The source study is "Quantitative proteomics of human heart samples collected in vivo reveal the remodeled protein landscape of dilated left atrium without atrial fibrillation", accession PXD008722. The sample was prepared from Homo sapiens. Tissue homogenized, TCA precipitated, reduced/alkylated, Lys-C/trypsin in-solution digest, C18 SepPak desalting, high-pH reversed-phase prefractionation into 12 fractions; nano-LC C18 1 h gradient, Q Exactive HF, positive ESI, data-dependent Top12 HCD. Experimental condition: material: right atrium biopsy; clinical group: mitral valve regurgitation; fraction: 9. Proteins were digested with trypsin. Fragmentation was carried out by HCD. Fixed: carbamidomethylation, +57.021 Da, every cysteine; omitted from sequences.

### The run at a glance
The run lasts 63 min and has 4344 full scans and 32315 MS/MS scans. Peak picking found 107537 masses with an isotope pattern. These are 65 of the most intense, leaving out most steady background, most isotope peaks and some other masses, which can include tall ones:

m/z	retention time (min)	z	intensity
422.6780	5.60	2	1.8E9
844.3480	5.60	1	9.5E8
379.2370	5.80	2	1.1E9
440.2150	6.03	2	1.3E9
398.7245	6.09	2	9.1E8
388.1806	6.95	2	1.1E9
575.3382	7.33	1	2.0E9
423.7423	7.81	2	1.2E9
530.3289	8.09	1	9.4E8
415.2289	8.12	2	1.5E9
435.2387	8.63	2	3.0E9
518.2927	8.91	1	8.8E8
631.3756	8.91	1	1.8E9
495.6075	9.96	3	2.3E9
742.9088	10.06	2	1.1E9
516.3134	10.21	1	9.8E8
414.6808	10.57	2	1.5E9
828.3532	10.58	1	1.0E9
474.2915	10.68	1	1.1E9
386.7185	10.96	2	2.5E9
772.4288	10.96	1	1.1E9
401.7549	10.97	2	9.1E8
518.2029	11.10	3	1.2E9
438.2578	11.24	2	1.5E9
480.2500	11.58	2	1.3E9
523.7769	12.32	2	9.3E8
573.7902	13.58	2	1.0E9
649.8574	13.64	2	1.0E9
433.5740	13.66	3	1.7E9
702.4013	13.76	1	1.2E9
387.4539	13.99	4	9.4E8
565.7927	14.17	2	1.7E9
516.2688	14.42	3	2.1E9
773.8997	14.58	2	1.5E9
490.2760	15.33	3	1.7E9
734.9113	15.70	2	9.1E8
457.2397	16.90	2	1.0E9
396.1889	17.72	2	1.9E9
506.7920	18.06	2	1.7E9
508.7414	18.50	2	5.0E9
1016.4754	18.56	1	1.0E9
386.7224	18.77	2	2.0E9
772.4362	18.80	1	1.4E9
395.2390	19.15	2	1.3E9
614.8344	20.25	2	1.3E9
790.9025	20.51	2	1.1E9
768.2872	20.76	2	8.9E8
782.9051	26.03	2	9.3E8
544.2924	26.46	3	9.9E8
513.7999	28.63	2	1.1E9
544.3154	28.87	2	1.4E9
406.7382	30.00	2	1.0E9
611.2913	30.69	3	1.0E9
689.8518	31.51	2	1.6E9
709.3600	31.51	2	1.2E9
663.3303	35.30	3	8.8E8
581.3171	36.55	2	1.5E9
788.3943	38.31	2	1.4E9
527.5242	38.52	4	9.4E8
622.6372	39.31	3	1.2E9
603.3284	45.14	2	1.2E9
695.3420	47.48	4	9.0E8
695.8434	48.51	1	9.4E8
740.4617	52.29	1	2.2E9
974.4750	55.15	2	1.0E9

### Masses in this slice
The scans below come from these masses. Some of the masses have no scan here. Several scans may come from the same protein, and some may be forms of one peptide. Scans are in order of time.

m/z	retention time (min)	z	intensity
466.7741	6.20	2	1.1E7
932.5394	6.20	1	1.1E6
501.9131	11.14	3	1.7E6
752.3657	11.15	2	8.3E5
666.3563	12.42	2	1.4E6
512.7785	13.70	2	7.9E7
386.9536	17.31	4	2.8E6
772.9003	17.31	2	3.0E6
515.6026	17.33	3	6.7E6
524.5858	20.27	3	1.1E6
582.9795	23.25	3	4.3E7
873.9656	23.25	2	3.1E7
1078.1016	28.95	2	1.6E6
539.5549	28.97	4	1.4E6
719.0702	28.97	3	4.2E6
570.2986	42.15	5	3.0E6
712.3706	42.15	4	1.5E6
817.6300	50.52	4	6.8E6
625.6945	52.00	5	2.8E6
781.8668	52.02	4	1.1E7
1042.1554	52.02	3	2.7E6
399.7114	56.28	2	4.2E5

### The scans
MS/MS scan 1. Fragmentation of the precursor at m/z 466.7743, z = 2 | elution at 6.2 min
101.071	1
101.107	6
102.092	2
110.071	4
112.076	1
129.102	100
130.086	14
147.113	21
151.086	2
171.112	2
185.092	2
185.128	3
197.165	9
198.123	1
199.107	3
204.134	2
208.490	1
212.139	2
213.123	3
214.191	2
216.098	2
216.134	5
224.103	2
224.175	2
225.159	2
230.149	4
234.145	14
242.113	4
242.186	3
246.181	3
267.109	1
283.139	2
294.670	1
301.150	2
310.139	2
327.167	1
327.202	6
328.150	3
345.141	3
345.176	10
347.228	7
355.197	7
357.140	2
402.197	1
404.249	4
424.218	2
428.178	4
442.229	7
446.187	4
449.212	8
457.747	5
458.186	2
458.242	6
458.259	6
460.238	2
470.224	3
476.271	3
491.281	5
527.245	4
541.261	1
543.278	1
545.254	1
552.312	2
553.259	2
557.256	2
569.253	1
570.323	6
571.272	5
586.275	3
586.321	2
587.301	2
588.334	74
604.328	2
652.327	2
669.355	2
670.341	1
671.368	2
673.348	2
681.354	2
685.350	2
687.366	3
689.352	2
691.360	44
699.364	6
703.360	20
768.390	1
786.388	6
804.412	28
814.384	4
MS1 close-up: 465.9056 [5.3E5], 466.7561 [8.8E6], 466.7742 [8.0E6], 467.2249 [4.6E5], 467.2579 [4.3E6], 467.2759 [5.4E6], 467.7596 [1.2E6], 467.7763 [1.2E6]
Shortlist:
1. KISQETVK	99%
From: Coiled-coil domain-containing protein 91 (CCDC91, Q7Z6B0)
Explained peaks: 147.113 -> y(1); 246.181 -> y(2); 347.228 -> y(3); 476.271 -> y(4); 604.328 -> y(5); 691.360 -> y(6); 242.186 -> b(2); 586.321 -> b(5); 687.366 -> b(6); 129.102 -> y(1)-H2O; 130.086 -> y(1)-NH3; 587.301 -> y(5)-NH3; 673.348 -> y(6)-H2O; 224.175 -> b(2)-H2O; 225.159 -> b(2)-NH3; 669.355 -> b(6)-H2O; 670.341 -> b(6)-NH3; 101.107 -> a(1); 214.191 -> a(2); 458.259 -> parent-NH3++; 345.141 -> int SQE; 446.187 -> int SQET; 101.071 -> Imm-Q
Likely interfering peptide: KTDPSGLSK (2+), giving 230.149 -> b(2); 234.145 -> y(2); 345.176 -> b(3); 404.249 -> y(4); 442.229 -> b(4); 491.281 -> y(5); 588.334 -> y(6); 699.364 -> b(7); 703.360 -> y(7); 804.412 -> y(8)

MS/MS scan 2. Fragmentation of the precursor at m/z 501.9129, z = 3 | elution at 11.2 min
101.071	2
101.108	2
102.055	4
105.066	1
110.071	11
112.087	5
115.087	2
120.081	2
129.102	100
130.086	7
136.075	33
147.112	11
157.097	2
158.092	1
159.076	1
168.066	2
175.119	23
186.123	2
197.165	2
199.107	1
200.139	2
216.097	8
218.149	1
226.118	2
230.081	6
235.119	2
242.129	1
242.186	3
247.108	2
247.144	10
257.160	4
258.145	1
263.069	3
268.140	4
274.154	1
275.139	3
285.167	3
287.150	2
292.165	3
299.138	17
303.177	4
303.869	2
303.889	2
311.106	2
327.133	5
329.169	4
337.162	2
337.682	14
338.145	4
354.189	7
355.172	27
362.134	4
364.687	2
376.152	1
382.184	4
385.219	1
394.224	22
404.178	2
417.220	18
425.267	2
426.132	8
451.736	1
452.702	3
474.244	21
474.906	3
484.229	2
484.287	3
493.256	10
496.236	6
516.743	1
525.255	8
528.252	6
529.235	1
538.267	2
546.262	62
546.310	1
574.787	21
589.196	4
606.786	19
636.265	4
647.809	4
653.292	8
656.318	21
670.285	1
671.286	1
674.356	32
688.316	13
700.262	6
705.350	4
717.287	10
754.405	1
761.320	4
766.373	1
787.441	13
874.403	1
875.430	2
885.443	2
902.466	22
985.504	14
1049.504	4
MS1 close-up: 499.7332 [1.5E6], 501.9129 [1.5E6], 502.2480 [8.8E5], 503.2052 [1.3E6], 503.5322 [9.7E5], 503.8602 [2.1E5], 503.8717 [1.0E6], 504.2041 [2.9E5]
Shortlist:
1. KYYM[+15.9949]DLKENQR	99%
From: Transcriptional activator protein Pur-alpha (PURA, Q00577)
Explained peaks: 175.119 -> y(1); 303.177 -> y(2); 417.220 -> y(3); 546.262 -> y(4); 674.356 -> y(5); 337.682 -> y(5)++; 787.441 -> y(6); 394.224 -> y(6)++; 902.466 -> y(7); 451.736 -> y(7)++; 1049.504 -> y(8); 525.255 -> y(8)++; 606.786 -> y(9)++; 688.316 -> y(10)++; 292.165 -> b(2); 717.287 -> b(5); 158.092 -> y(1)-NH3; 285.167 -> y(2)-H2O; 528.252 -> y(4)-H2O; 529.235 -> y(4)-NH3; 329.169 -> y(5)-NH3++; 385.219 -> y(6)-H2O++; 885.443 -> y(7)-NH3; 985.504 -> y(8)-CH4SO; 493.256 -> y(8)-CH4SO++; 516.743 -> y(8)-NH3++; 574.787 -> y(9)-CH4SO++; 656.318 -> y(10)-CH4SO++; 274.154 -> b(2)-H2O; 275.139 -> b(2)-NH3; 538.267 -> b(4)-CH4SO; 653.292 -> b(5)-CH4SO; 700.262 -> b(5)-NH3; 766.373 -> b(6)-CH4SO; 101.108 -> a(1); 496.236 -> parent-NH3+++; 242.186 -> int LK; 258.145 -> int KE; 263.069 -> int M[+15.9949]D; 299.138 -> int YY-CO; 311.106 -> int YM[+15.9949]; 327.133 -> int YY; 376.152 -> int M[+15.9949]DL; 426.132 -> int YM[+15.9949]D; 589.196 -> int YYM[+15.9949]D; 101.071 -> Imm-Q; 102.055 -> Imm-E; 112.087 -> Imm-R-NH3; 136.075 -> Imm-Y

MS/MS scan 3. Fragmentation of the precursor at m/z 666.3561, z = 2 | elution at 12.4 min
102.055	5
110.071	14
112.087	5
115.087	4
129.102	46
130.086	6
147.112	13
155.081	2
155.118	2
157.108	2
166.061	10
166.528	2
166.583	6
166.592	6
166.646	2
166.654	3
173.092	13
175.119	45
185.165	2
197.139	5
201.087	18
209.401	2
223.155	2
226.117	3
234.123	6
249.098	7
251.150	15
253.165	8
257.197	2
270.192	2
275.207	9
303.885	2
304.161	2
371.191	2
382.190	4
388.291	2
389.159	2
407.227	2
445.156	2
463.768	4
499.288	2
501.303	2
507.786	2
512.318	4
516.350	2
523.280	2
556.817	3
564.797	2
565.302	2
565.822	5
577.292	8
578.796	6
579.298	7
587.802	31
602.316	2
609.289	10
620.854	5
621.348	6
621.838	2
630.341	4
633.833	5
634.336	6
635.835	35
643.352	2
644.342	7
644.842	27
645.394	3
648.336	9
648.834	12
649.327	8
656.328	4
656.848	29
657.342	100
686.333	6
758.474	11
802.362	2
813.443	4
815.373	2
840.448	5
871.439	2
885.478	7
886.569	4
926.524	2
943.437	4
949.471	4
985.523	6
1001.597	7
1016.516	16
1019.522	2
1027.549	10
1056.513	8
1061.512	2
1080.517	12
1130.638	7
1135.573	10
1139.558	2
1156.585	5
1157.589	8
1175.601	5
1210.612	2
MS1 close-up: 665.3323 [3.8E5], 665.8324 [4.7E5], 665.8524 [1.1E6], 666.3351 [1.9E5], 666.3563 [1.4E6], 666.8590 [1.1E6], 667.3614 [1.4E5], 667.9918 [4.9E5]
Shortlist:
1. IRIENMNRER selected as M+1	50%
From: Large ribosomal subunit protein mL62 (MRPL58, Q14197), if the peptide is right
Explained peaks: 175.119 -> y(1); 304.161 -> y(2); 1061.512 -> y(8); 270.192 -> b(2); 512.318 -> b(4); 871.439 -> b(7); 1027.549 -> b(8); 1156.585 -> b(9); 578.796 -> b(9)++; 157.108 -> y(1)-H2O; 802.362 -> y(6)-NH3; 253.165 -> b(2)-NH3; 1139.558 -> b(9)-NH3; 656.848 -> parent-H2O++; 657.342 -> parent-NH3++; 102.055 -> Imm-E; 112.087 -> Imm-R-NH3; 579.298 -> b(9)++ 13C; 1157.589 -> b(9) 13C

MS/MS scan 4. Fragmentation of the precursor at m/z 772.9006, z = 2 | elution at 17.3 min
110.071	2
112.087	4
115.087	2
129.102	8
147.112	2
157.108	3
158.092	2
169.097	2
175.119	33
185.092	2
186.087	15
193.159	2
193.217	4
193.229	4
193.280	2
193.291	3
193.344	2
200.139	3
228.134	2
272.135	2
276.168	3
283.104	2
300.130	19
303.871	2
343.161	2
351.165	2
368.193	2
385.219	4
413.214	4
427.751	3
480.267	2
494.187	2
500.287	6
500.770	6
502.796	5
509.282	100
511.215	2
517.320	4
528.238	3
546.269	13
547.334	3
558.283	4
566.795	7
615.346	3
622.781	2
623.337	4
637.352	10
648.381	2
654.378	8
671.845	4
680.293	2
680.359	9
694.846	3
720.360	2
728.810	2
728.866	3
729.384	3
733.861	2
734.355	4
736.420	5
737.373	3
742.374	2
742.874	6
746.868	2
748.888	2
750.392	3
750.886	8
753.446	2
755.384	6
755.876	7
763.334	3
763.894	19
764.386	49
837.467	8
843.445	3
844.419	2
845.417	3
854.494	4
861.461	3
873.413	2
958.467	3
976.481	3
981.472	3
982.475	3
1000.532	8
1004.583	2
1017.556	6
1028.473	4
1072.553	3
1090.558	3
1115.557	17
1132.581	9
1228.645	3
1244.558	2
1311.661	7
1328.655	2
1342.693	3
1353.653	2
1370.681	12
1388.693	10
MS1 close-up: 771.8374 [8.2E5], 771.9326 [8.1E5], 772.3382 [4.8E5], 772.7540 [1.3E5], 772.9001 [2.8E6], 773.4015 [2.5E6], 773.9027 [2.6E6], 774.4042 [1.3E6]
Shortlist:
1. ANNIDYTVHSVRR	99%
From: Tripeptidyl-peptidase 2 (TPP2, P29144)
Explained peaks: 175.119 -> y(1); 517.320 -> y(4); 654.378 -> y(5); 753.446 -> y(6); 854.494 -> y(7); 427.751 -> y(7)++; 1017.556 -> y(8); 509.282 -> y(8)++; 1132.581 -> y(9); 566.795 -> y(9)++; 623.337 -> y(10)++; 680.359 -> y(11)++; 737.373 -> y(12)++; 186.087 -> b(2); 300.130 -> b(3); 413.214 -> b(4); 528.238 -> b(5); 1028.473 -> b(9); 1370.681 -> b(12); 157.108 -> y(1)-H2O; 637.352 -> y(5)-NH3; 736.420 -> y(6)-NH3; 837.467 -> y(7)-NH3; 1000.532 -> y(8)-NH3; 500.770 -> y(8)-NH3++; 1115.557 -> y(9)-NH3; 558.283 -> y(9)-NH3++; 1228.645 -> y(10)-NH3; 1342.693 -> y(11)-NH3; 671.845 -> y(11)-NH3++; 728.866 -> y(12)-NH3++; 283.104 -> b(3)-NH3; 511.215 -> b(5)-NH3; 873.413 -> b(8)-H2O; 1353.653 -> b(12)-NH3; 158.092 -> a(2); 272.135 -> a(3); 385.219 -> a(4); 763.894 -> parent-H2O++; 764.386 -> parent-NH3++; 200.139 -> int NI-CO; 228.134 -> int NI; 343.161 -> int NID; 480.267 -> int HSVR; 110.071 -> Imm-H; 112.087 -> Imm-R-NH3

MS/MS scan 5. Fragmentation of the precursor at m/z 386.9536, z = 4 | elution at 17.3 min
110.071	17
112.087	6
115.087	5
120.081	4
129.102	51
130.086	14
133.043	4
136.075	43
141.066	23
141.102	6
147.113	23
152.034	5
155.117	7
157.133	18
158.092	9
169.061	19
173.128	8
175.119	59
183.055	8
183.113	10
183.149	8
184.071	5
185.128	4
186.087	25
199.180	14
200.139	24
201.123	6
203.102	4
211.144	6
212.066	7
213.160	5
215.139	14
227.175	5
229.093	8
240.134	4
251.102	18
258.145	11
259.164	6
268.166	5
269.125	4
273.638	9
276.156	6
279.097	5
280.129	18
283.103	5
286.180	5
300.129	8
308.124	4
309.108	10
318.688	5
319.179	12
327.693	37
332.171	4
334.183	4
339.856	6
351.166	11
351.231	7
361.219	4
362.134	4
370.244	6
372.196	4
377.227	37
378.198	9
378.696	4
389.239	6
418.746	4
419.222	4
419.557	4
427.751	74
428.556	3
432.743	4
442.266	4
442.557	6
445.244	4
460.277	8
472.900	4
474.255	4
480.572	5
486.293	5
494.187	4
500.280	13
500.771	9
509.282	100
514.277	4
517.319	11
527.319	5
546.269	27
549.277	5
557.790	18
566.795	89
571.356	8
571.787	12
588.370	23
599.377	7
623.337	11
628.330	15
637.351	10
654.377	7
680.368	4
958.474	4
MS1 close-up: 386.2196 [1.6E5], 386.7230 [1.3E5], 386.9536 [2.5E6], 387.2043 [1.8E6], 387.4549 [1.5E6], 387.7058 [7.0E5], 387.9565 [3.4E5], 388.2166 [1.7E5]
Same neutral mass as scan 4, in a different charge state and at about the same time. Shared peaks include scan 4's b(3), y(1), y(4), y(5), y(7)++, y(8)++, y(9)++ and y(10)++.
Shortlist:
1. ANNIDYTVHSVRR	99%
From: Tripeptidyl-peptidase 2 (TPP2, P29144)
Explained peaks: 175.119 -> y(1); 517.319 -> y(4); 259.164 -> y(4)++; 654.377 -> y(5); 327.693 -> y(5)++; 377.227 -> y(6)++; 427.751 -> y(7)++; 509.282 -> y(8)++; 339.856 -> y(8)+++; 566.795 -> y(9)++; 378.198 -> y(9)+++; 623.337 -> y(10)++; 186.087 -> b(2); 300.129 -> b(3); 637.351 -> y(5)-NH3; 318.688 -> y(5)-H2O++; 319.179 -> y(5)-NH3++; 418.746 -> y(7)-H2O++; 500.280 -> y(8)-H2O++; 500.771 -> y(8)-NH3++; 557.790 -> y(9)-H2O++; 169.061 -> b(2)-NH3; 283.103 -> b(3)-NH3; 158.092 -> a(2); 173.128 -> int TV-CO; 183.113 -> int TV-H2O; 201.123 -> int TV; 229.093 -> int NN; 251.102 -> int DY-CO; 279.097 -> int DY; 110.071 -> Imm-H; 112.087 -> Imm-R-NH3; 136.075 -> Imm-Y

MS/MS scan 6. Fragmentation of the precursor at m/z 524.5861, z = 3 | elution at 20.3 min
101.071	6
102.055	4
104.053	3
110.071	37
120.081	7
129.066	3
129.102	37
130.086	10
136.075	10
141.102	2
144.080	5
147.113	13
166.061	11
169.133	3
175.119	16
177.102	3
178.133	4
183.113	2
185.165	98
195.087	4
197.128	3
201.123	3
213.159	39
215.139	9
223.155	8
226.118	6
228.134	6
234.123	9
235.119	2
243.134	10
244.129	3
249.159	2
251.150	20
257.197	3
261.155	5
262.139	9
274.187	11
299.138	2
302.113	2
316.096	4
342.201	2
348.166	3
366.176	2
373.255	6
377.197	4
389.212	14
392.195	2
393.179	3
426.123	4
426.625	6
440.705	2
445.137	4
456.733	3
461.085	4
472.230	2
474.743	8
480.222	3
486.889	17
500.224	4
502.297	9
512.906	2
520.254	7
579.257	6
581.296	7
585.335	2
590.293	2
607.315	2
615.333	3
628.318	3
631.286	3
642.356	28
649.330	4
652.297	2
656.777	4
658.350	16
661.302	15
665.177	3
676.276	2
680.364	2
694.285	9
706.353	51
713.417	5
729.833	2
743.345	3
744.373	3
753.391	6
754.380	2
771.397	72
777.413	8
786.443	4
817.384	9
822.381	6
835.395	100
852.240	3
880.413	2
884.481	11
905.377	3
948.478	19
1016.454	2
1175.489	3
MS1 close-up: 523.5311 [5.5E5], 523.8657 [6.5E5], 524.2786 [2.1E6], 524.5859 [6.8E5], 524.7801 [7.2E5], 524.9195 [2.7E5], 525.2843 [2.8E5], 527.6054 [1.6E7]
Shortlist:
1. LHGFTGHKDWMDK	99%
From: Spermatogenesis-associated protein 20 (SPATA20, Q8TB22)
Explained peaks: 147.113 -> y(1); 262.139 -> y(2); 393.179 -> y(3); 579.257 -> y(4); 694.285 -> y(5); 822.381 -> y(6); 480.222 -> y(7)++; 1016.454 -> y(8); 661.302 -> y(11)++; 729.833 -> y(12)++; 486.889 -> y(12)+++; 251.150 -> b(2); 590.293 -> b(10)++; 129.102 -> y(1)-H2O; 130.086 -> y(1)-NH3; 244.129 -> y(2)-H2O; 676.276 -> y(5)-H2O; 500.224 -> y(8)-NH3++; 652.297 -> y(11)-H2O++; 223.155 -> a(2); 104.053 -> Imm-M; 110.071 -> Imm-H; 120.081 -> Imm-F

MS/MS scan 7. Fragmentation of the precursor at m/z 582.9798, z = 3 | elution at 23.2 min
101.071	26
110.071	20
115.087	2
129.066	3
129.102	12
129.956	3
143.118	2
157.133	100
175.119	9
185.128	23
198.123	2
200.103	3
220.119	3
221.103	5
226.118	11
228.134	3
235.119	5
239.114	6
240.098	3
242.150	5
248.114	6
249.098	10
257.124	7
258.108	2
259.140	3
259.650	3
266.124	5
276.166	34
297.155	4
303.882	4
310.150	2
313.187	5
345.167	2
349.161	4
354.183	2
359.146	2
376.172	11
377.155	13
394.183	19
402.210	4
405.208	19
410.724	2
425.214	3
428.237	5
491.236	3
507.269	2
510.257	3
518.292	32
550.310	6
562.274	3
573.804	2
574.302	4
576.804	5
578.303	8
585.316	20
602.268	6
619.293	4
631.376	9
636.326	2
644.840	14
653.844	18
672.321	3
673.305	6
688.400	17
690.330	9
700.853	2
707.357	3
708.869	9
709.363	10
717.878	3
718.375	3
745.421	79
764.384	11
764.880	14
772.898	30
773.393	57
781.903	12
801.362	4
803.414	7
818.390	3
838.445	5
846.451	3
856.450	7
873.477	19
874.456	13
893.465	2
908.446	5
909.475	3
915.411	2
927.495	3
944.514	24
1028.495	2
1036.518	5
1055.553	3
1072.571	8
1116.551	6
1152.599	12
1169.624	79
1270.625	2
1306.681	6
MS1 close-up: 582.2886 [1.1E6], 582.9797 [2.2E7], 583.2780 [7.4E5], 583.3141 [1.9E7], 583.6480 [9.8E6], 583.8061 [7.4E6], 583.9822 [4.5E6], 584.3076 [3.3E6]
Shortlist:
1. ALQQHPQAQGGLLETR	99%
From: Coiled-coil domain-containing protein 141 (CCDC141, Q6ZP82)
Explained peaks: 175.119 -> y(1); 276.166 -> y(2); 405.208 -> y(3); 518.292 -> y(4); 259.650 -> y(4)++; 631.376 -> y(5); 688.400 -> y(6); 745.421 -> y(7); 873.477 -> y(8); 944.514 -> y(9); 1072.571 -> y(10); 1169.624 -> y(11); 585.316 -> y(11)++; 1306.681 -> y(12); 653.844 -> y(12)++; 717.878 -> y(13)++; 781.903 -> y(14)++; 838.445 -> y(15)++; 185.128 -> b(2); 313.187 -> b(3); 578.303 -> b(5); 803.414 -> b(7); 402.210 -> b(7)++; 874.456 -> b(8); 1116.551 -> b(11); 259.140 -> y(2)-NH3; 428.237 -> y(8)-H2O++; 927.495 -> y(9)-NH3; 1055.553 -> y(10)-NH3; 1152.599 -> y(11)-NH3; 576.804 -> y(11)-NH3++; 644.840 -> y(12)-H2O++; 708.869 -> y(13)-H2O++; 709.363 -> y(13)-NH3++; 772.898 -> y(14)-H2O++; 773.393 -> y(14)-NH3++; 157.133 -> a(2); 550.310 -> a(5); 846.451 -> a(8); 198.123 -> int PQ-CO; 200.103 -> int QA; 226.118 -> int PQ; 228.134 -> int GGL; 235.119 -> int HP; 242.150 -> int LQ; 257.124 -> int QQ; 266.124 -> int QH; 297.155 -> int PQA; 394.183 -> int QQH; 425.214 -> int PQAQ; 491.236 -> int QQHP; 507.269 -> int LQQH; 101.071 -> Imm-Q; 110.071 -> Imm-H; 718.375 -> y(13)++ 13C

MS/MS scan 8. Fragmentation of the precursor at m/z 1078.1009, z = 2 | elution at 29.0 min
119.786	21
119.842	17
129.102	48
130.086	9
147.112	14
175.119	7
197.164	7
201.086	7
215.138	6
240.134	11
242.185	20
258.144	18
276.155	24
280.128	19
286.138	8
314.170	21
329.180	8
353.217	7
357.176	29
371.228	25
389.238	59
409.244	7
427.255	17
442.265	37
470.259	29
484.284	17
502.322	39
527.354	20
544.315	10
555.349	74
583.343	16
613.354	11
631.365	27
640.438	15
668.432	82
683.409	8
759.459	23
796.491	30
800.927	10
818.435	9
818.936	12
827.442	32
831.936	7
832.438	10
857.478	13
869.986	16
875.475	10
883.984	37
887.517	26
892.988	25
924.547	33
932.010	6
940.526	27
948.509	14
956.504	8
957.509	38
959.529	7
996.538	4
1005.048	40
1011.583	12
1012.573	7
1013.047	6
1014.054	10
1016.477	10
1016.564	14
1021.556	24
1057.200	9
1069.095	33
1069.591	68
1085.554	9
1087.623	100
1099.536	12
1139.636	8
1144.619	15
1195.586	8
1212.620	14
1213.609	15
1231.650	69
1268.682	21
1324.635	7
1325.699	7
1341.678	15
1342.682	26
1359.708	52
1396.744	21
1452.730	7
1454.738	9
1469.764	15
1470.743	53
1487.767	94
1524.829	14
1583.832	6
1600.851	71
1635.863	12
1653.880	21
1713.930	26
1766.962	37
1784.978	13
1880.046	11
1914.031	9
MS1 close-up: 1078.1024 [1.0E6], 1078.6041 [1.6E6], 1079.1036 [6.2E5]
Shortlist:
1. IKEALIQQSQEQKEILEK	99%
From: Coiled-coil domain-containing protein 91 (CCDC91, Q7Z6B0)
Explained peaks: 147.112 -> y(1); 276.155 -> y(2); 389.238 -> y(3); 502.322 -> y(4); 631.365 -> y(5); 759.459 -> y(6); 887.517 -> y(7); 1016.564 -> y(8); 1144.619 -> y(9); 1231.650 -> y(10); 1359.708 -> y(11); 1487.767 -> y(12); 1600.851 -> y(13); 800.927 -> y(13)++; 1713.930 -> y(14); 857.478 -> y(14)++; 1784.978 -> y(15); 892.988 -> y(15)++; 957.509 -> y(16)++; 1021.556 -> y(17)++; 242.185 -> b(2); 371.228 -> b(3); 442.265 -> b(4); 555.349 -> b(5); 668.432 -> b(6); 796.491 -> b(7); 924.547 -> b(8); 1011.583 -> b(9); 1139.636 -> b(10); 1268.682 -> b(11); 1396.744 -> b(12); 1524.829 -> b(13); 1653.880 -> b(14); 827.442 -> b(14)++; 1766.962 -> b(15); 883.984 -> b(15)++; 1880.046 -> b(16); 940.526 -> b(16)++; 1005.048 -> b(17)++; 129.102 -> y(1)-H2O; 130.086 -> y(1)-NH3; 258.144 -> y(2)-H2O; 613.354 -> y(5)-H2O; 1342.682 -> y(11)-NH3; 1469.764 -> y(12)-H2O; 1470.743 -> y(12)-NH3; 1583.832 -> y(13)-NH3; 948.509 -> y(16)-H2O++; 1013.047 -> y(17)-NH3++; 353.217 -> b(3)-H2O; 1635.863 -> b(14)-H2O; 818.435 -> b(14)-H2O++; 818.936 -> b(14)-NH3++; 875.475 -> b(15)-NH3++; 932.010 -> b(16)-NH3++; 996.538 -> b(17)-NH3++; 527.354 -> a(5); 640.438 -> a(6); 1069.095 -> parent-H2O++; 1069.591 -> parent-NH3++; 201.086 -> int EA; 314.170 -> int EAL; 329.180 -> int KEA; 427.255 -> int EALI

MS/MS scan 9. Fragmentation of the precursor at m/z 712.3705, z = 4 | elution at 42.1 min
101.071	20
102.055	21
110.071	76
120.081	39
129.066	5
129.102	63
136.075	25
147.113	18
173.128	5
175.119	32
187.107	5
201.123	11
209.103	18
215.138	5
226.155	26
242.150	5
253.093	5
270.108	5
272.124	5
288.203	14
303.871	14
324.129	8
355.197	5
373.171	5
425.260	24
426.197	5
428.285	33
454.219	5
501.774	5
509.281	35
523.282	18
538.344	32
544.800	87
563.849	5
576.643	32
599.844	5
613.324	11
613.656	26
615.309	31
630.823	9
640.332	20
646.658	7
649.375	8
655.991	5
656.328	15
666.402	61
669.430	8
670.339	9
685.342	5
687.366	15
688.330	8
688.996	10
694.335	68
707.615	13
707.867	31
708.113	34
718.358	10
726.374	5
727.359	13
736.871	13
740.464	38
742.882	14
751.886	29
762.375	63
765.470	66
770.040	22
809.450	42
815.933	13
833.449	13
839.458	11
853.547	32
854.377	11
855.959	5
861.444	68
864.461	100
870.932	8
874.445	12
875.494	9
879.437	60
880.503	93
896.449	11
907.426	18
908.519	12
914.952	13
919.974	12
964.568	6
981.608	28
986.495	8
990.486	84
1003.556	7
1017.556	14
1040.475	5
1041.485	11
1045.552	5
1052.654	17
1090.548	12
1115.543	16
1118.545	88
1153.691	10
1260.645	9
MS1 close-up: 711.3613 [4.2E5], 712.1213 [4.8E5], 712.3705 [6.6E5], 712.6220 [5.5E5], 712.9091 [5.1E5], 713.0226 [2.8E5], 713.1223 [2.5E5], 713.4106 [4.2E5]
Shortlist:
1. SRELEFVEQPKELGDAHDVQIHLR selected as M+1	99%
From: Coiled-coil domain-containing protein 141 (CCDC141, Q6ZP82)
Explained peaks: 175.119 -> y(1); 288.203 -> y(2); 425.260 -> y(3); 538.344 -> y(4); 666.402 -> y(5); 765.470 -> y(6); 880.503 -> y(7); 1017.556 -> y(8); 509.281 -> y(8)++; 544.800 -> y(9)++; 1260.645 -> y(11); 630.823 -> y(11)++; 687.366 -> y(12)++; 751.886 -> y(13)++; 815.933 -> y(14)++; 864.461 -> y(15)++; 576.643 -> y(15)+++; 615.309 -> b(5); 762.375 -> b(6); 861.444 -> b(7); 990.486 -> b(8); 1118.545 -> b(9); 736.871 -> b(12)++; 879.437 -> b(15)++; 914.952 -> b(16)++; 655.991 -> b(17)+++; 694.335 -> b(18)+++; 727.359 -> b(19)+++; 770.040 -> b(20)+++; 649.375 -> y(5)-NH3; 742.882 -> y(13)-H2O++; 919.974 -> y(16)-NH3++; 870.932 -> b(15)-NH3++; 833.449 -> a(7); 1090.548 -> a(9); 707.615 -> parent-H2O++++; 707.867 -> parent-NH3++++; 209.103 -> int AH; 226.155 -> int PK; 242.150 -> int QI; 253.093 -> int HD; 324.129 -> int DAH; 355.197 -> int PKE; 640.332 -> int PKELGD; 101.071 -> Imm-Q; 102.055 -> Imm-E; 110.071 -> Imm-H; 120.081 -> Imm-F; 656.328 -> b(17)+++ 13C; 708.113 -> parent-NH3++++ 13C

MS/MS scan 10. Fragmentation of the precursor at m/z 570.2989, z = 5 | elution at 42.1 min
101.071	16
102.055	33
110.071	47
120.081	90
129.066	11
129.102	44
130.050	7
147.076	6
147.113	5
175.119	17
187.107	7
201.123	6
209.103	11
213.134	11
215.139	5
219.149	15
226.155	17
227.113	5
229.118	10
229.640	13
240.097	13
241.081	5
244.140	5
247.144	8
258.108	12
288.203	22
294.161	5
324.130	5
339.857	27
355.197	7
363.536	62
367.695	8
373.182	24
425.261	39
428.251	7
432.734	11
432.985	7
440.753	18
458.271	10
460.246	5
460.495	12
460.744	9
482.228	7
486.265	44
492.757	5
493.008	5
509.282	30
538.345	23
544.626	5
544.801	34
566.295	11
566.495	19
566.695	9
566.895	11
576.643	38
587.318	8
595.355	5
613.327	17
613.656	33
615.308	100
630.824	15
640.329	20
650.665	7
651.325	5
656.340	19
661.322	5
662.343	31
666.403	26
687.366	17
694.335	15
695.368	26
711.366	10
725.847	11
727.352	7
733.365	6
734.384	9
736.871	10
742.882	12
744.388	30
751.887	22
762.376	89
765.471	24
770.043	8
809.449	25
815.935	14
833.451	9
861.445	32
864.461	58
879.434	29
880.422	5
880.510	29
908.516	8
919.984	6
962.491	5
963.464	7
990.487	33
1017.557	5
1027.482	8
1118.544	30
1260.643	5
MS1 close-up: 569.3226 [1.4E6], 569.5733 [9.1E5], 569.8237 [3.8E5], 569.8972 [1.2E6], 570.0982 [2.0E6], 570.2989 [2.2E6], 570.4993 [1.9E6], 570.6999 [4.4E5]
Shortlist:
1. SRELEFVEQPKELGDAHDVQIHLR selected as M+2	99%
From: Coiled-coil domain-containing protein 141 (CCDC141, Q6ZP82)
Explained peaks: 175.119 -> y(1); 288.203 -> y(2); 425.261 -> y(3); 213.134 -> y(3)++; 538.345 -> y(4); 666.403 -> y(5); 765.471 -> y(6); 440.753 -> y(7)++; 1017.557 -> y(8); 509.282 -> y(8)++; 339.857 -> y(8)+++; 544.801 -> y(9)++; 363.536 -> y(9)+++; 1260.643 -> y(11); 630.824 -> y(11)++; 687.366 -> y(12)++; 751.887 -> y(13)++; 815.935 -> y(14)++; 864.461 -> y(15)++; 576.643 -> y(15)+++; 662.343 -> y(17)+++; 695.368 -> y(18)+++; 744.388 -> y(19)+++; 244.140 -> b(2); 373.182 -> b(3); 486.265 -> b(4); 615.308 -> b(5); 762.376 -> b(6); 861.445 -> b(7); 990.487 -> b(8); 1118.544 -> b(9); 736.871 -> b(12)++; 879.434 -> b(15)++; 694.335 -> b(18)+++; 727.352 -> b(19)+++; 770.043 -> b(20)+++; 742.882 -> y(13)-H2O++; 919.984 -> y(16)-NH3++; 227.113 -> b(2)-NH3; 458.271 -> a(4); 587.318 -> a(5); 734.384 -> a(6); 833.451 -> a(7); 962.491 -> a(8); 566.295 -> parent-H2O^5; 566.495 -> parent-NH3^5; 201.123 -> int VE-CO; 209.103 -> int AH; 219.149 -> int FV-CO; 226.155 -> int PK; 229.118 -> int VE; 240.097 -> int EQ-H2O; 247.144 -> int FV; 258.108 -> int EQ; 324.130 -> int DAH; 355.197 -> int PKE; 428.251 -> int KELG; 640.329 -> int PKELGD; 101.071 -> Imm-Q; 102.055 -> Imm-E; 110.071 -> Imm-H; 120.081 -> Imm-F; 566.695 -> parent-NH3^5 13C; 566.895 -> parent-NH3^5 13C2

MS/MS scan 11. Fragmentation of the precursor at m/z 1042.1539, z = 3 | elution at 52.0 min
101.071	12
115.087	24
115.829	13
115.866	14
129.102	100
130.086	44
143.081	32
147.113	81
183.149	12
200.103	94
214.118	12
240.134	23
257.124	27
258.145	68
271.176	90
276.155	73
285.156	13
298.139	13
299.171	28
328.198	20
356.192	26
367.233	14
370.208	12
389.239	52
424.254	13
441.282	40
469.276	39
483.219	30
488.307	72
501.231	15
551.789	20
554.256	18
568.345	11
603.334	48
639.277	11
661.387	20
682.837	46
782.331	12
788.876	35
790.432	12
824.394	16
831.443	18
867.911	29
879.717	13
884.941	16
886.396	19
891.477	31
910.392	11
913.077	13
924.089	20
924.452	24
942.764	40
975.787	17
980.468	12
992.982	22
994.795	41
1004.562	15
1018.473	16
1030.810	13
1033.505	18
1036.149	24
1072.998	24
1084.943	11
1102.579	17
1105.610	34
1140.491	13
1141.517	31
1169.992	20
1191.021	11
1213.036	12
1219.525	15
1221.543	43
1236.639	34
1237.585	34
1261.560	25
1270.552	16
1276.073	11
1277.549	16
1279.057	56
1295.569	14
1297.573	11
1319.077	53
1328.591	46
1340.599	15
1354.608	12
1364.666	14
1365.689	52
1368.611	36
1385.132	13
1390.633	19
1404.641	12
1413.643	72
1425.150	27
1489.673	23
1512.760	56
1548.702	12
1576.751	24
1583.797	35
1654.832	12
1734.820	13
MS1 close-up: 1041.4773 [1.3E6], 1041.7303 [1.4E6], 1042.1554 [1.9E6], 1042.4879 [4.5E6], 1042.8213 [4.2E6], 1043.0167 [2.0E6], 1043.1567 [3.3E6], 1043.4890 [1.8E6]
Shortlist:
1. AAGVGLVDCHCHLSAPDFDRDLDDVLEK	99%
From: Deoxyribonuclease TATDN3 (TATDN3, Q17R31)
Explained peaks: 147.113 -> y(1); 276.155 -> y(2); 389.239 -> y(3); 488.307 -> y(4); 603.334 -> y(5); 831.443 -> y(7); 1102.579 -> y(9); 551.789 -> y(9)++; 1364.666 -> y(11); 682.837 -> y(11)++; 1576.751 -> y(13); 788.876 -> y(13)++; 824.394 -> y(14)++; 1734.820 -> y(15); 867.911 -> y(15)++; 924.452 -> y(16)++; 992.982 -> y(17)++; 1072.998 -> y(18)++; 1141.517 -> y(19)++; 1221.543 -> y(20)++; 1279.057 -> y(21)++; 1328.591 -> y(22)++; 1385.132 -> y(23)++; 1413.643 -> y(24)++; 975.787 -> y(25)+++; 994.795 -> y(26)+++; 1018.473 -> y(27)+++; 143.081 -> b(2); 200.103 -> b(3); 299.171 -> b(4); 356.192 -> b(5); 469.276 -> b(6); 568.345 -> b(7); 980.468 -> b(10); 1140.491 -> b(11); 1277.549 -> b(12); 639.277 -> b(12)++; 1390.633 -> b(13); 1548.702 -> b(15); 1261.560 -> b(23)++; 1319.077 -> b(24)++; 1368.611 -> b(25)++; 1425.150 -> b(26)++; 1489.673 -> b(27)++; 129.102 -> y(1)-H2O; 130.086 -> y(1)-NH3; 258.145 -> y(2)-H2O; 1213.036 -> y(20)-NH3++; 1270.552 -> y(21)-NH3++; 1404.641 -> y(24)-H2O++; 115.087 -> a(2); 271.176 -> a(4); 328.198 -> a(5); 441.282 -> a(6); 1036.149 -> parent-H2O+++; 214.118 -> int GVG; 285.156 -> int AGVG
Likely interfering peptide: ESVNAAFEMTLTEGSKLEK (2+), giving 501.231 -> b(5); 661.387 -> y(6); 790.432 -> y(7); 891.477 -> y(8); 1004.562 -> y(9); 1105.610 -> y(10); 1365.689 -> y(12); 1512.760 -> y(13); 1583.797 -> y(14); 1654.832 -> y(15)

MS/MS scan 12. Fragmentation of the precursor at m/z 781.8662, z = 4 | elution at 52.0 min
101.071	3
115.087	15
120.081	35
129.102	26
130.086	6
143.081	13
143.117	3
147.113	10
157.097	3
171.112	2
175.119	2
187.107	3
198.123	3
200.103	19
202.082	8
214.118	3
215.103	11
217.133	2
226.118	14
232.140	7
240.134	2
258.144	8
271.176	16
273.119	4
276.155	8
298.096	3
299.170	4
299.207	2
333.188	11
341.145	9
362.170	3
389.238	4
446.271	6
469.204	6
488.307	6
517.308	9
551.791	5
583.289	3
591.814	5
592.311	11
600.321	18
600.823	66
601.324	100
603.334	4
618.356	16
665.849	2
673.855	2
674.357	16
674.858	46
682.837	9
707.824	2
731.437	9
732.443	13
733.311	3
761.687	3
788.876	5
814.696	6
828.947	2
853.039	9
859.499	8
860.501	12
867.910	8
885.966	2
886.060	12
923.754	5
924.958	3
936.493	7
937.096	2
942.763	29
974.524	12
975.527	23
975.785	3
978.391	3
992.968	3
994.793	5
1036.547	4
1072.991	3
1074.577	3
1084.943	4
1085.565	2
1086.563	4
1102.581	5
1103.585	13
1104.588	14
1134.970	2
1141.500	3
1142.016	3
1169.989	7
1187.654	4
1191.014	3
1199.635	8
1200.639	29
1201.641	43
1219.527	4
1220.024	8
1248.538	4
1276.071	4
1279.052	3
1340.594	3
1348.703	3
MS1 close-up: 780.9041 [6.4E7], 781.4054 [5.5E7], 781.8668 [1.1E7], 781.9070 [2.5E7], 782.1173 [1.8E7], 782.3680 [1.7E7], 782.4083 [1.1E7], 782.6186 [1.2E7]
The same neutral mass as scan 11, at another charge and at about the same time. Recurring here: scan 11's y(9)++, y(11)++, y(13)++, y(15)++, y(18)++, y(21)++, y(25)+++ and y(26)+++.
Shortlist:
1. AAGVGLVDCHCHLSAPDFDRDLDDVLEK	99%
From: Deoxyribonuclease TATDN3 (TATDN3, Q17R31)
Explained peaks: 147.113 -> y(1); 276.155 -> y(2); 389.238 -> y(3); 488.307 -> y(4); 603.334 -> y(5); 1102.581 -> y(9); 551.791 -> y(9)++; 682.837 -> y(11)++; 788.876 -> y(13)++; 867.910 -> y(15)++; 1072.991 -> y(18)++; 814.696 -> y(20)+++; 1279.052 -> y(21)++; 853.039 -> y(21)+++; 886.060 -> y(22)+++; 923.754 -> y(23)+++; 942.763 -> y(24)+++; 975.785 -> y(25)+++; 994.793 -> y(26)+++; 143.081 -> b(2); 200.103 -> b(3); 299.170 -> b(4); 129.102 -> y(1)-H2O; 130.086 -> y(1)-NH3; 258.144 -> y(2)-H2O; 115.087 -> a(2); 271.176 -> a(4); 214.118 -> int GVG; 120.081 -> Imm-F
Likely interfering peptide: VDFPQDQLTALTGR (2+), giving 175.119 -> y(1); 215.103 -> b(2); 232.140 -> y(2); 333.188 -> y(3); 362.170 -> b(3); 446.271 -> y(4); 517.308 -> y(5); 618.356 -> y(6); 731.437 -> y(7); 859.499 -> y(8); 974.524 -> y(9); 1199.635 -> y(11)

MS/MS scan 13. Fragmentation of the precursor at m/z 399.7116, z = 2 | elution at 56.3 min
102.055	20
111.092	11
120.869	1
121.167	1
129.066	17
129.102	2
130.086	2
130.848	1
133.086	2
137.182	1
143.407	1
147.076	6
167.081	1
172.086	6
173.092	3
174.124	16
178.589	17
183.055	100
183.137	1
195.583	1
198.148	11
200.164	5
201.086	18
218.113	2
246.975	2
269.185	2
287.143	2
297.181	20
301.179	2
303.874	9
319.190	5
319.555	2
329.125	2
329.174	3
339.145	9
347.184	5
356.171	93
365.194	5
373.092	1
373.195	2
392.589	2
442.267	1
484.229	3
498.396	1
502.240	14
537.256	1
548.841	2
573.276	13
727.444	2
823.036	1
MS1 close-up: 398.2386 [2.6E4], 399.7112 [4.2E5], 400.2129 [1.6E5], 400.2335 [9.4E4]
Shortlist: no confident match

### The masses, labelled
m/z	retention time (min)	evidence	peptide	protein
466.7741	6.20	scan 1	KISQETVK	CCDC91
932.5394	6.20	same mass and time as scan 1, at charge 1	KISQETVK	CCDC91
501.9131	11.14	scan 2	KYYM[+15.9949]DLKENQR	PURA
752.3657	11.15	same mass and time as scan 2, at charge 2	KYYM[+15.9949]DLKENQR	PURA
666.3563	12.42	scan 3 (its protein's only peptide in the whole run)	IRIENMNRER selected as M+1 (uncertain)	MRPL58, if the peptide is right (rests on one peptide)
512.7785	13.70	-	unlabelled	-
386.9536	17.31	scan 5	ANNIDYTVHSVRR	TPP2
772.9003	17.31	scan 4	ANNIDYTVHSVRR	TPP2
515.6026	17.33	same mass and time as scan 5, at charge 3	ANNIDYTVHSVRR	TPP2
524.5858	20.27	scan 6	LHGFTGHKDWMDK	SPATA20
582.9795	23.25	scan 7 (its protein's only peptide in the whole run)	ALQQHPQAQGGLLETR	CCDC141 (rests on one peptide)
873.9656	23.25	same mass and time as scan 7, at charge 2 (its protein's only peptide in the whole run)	ALQQHPQAQGGLLETR	CCDC141 (rests on one peptide)
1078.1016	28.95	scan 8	IKEALIQQSQEQKEILEK	CCDC91
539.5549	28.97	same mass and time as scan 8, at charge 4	IKEALIQQSQEQKEILEK	CCDC91
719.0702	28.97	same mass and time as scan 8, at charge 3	IKEALIQQSQEQKEILEK	CCDC91
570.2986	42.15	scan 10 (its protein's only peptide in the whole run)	SRELEFVEQPKELGDAHDVQIHLR selected as M+2	CCDC141 (rests on one peptide)
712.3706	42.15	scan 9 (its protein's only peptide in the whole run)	SRELEFVEQPKELGDAHDVQIHLR selected as M+1	CCDC141 (rests on one peptide)
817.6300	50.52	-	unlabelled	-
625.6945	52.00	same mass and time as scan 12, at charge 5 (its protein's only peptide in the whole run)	AAGVGLVDCHCHLSAPDFDRDLDDVLEK	TATDN3 (rests on one peptide)
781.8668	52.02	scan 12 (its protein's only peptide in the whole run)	AAGVGLVDCHCHLSAPDFDRDLDDVLEK	TATDN3 (rests on one peptide)
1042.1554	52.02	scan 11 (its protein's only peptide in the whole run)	AAGVGLVDCHCHLSAPDFDRDLDDVLEK	TATDN3 (rests on one peptide)
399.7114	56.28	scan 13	unlabelled	-

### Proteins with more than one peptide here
- Scans 1 and 8: 2 peptides of Coiled-coil domain-containing protein 91 (CCDC91, Q7Z6B0). These scans cover residues 273-290 and 364-371 of its 441 residues.
- Scans 7, 9 and 10: 2 peptides of Coiled-coil domain-containing protein 141 (CCDC141, Q6ZP82). These scans cover residues 805-828 and 1331-1346 of its 1530 residues.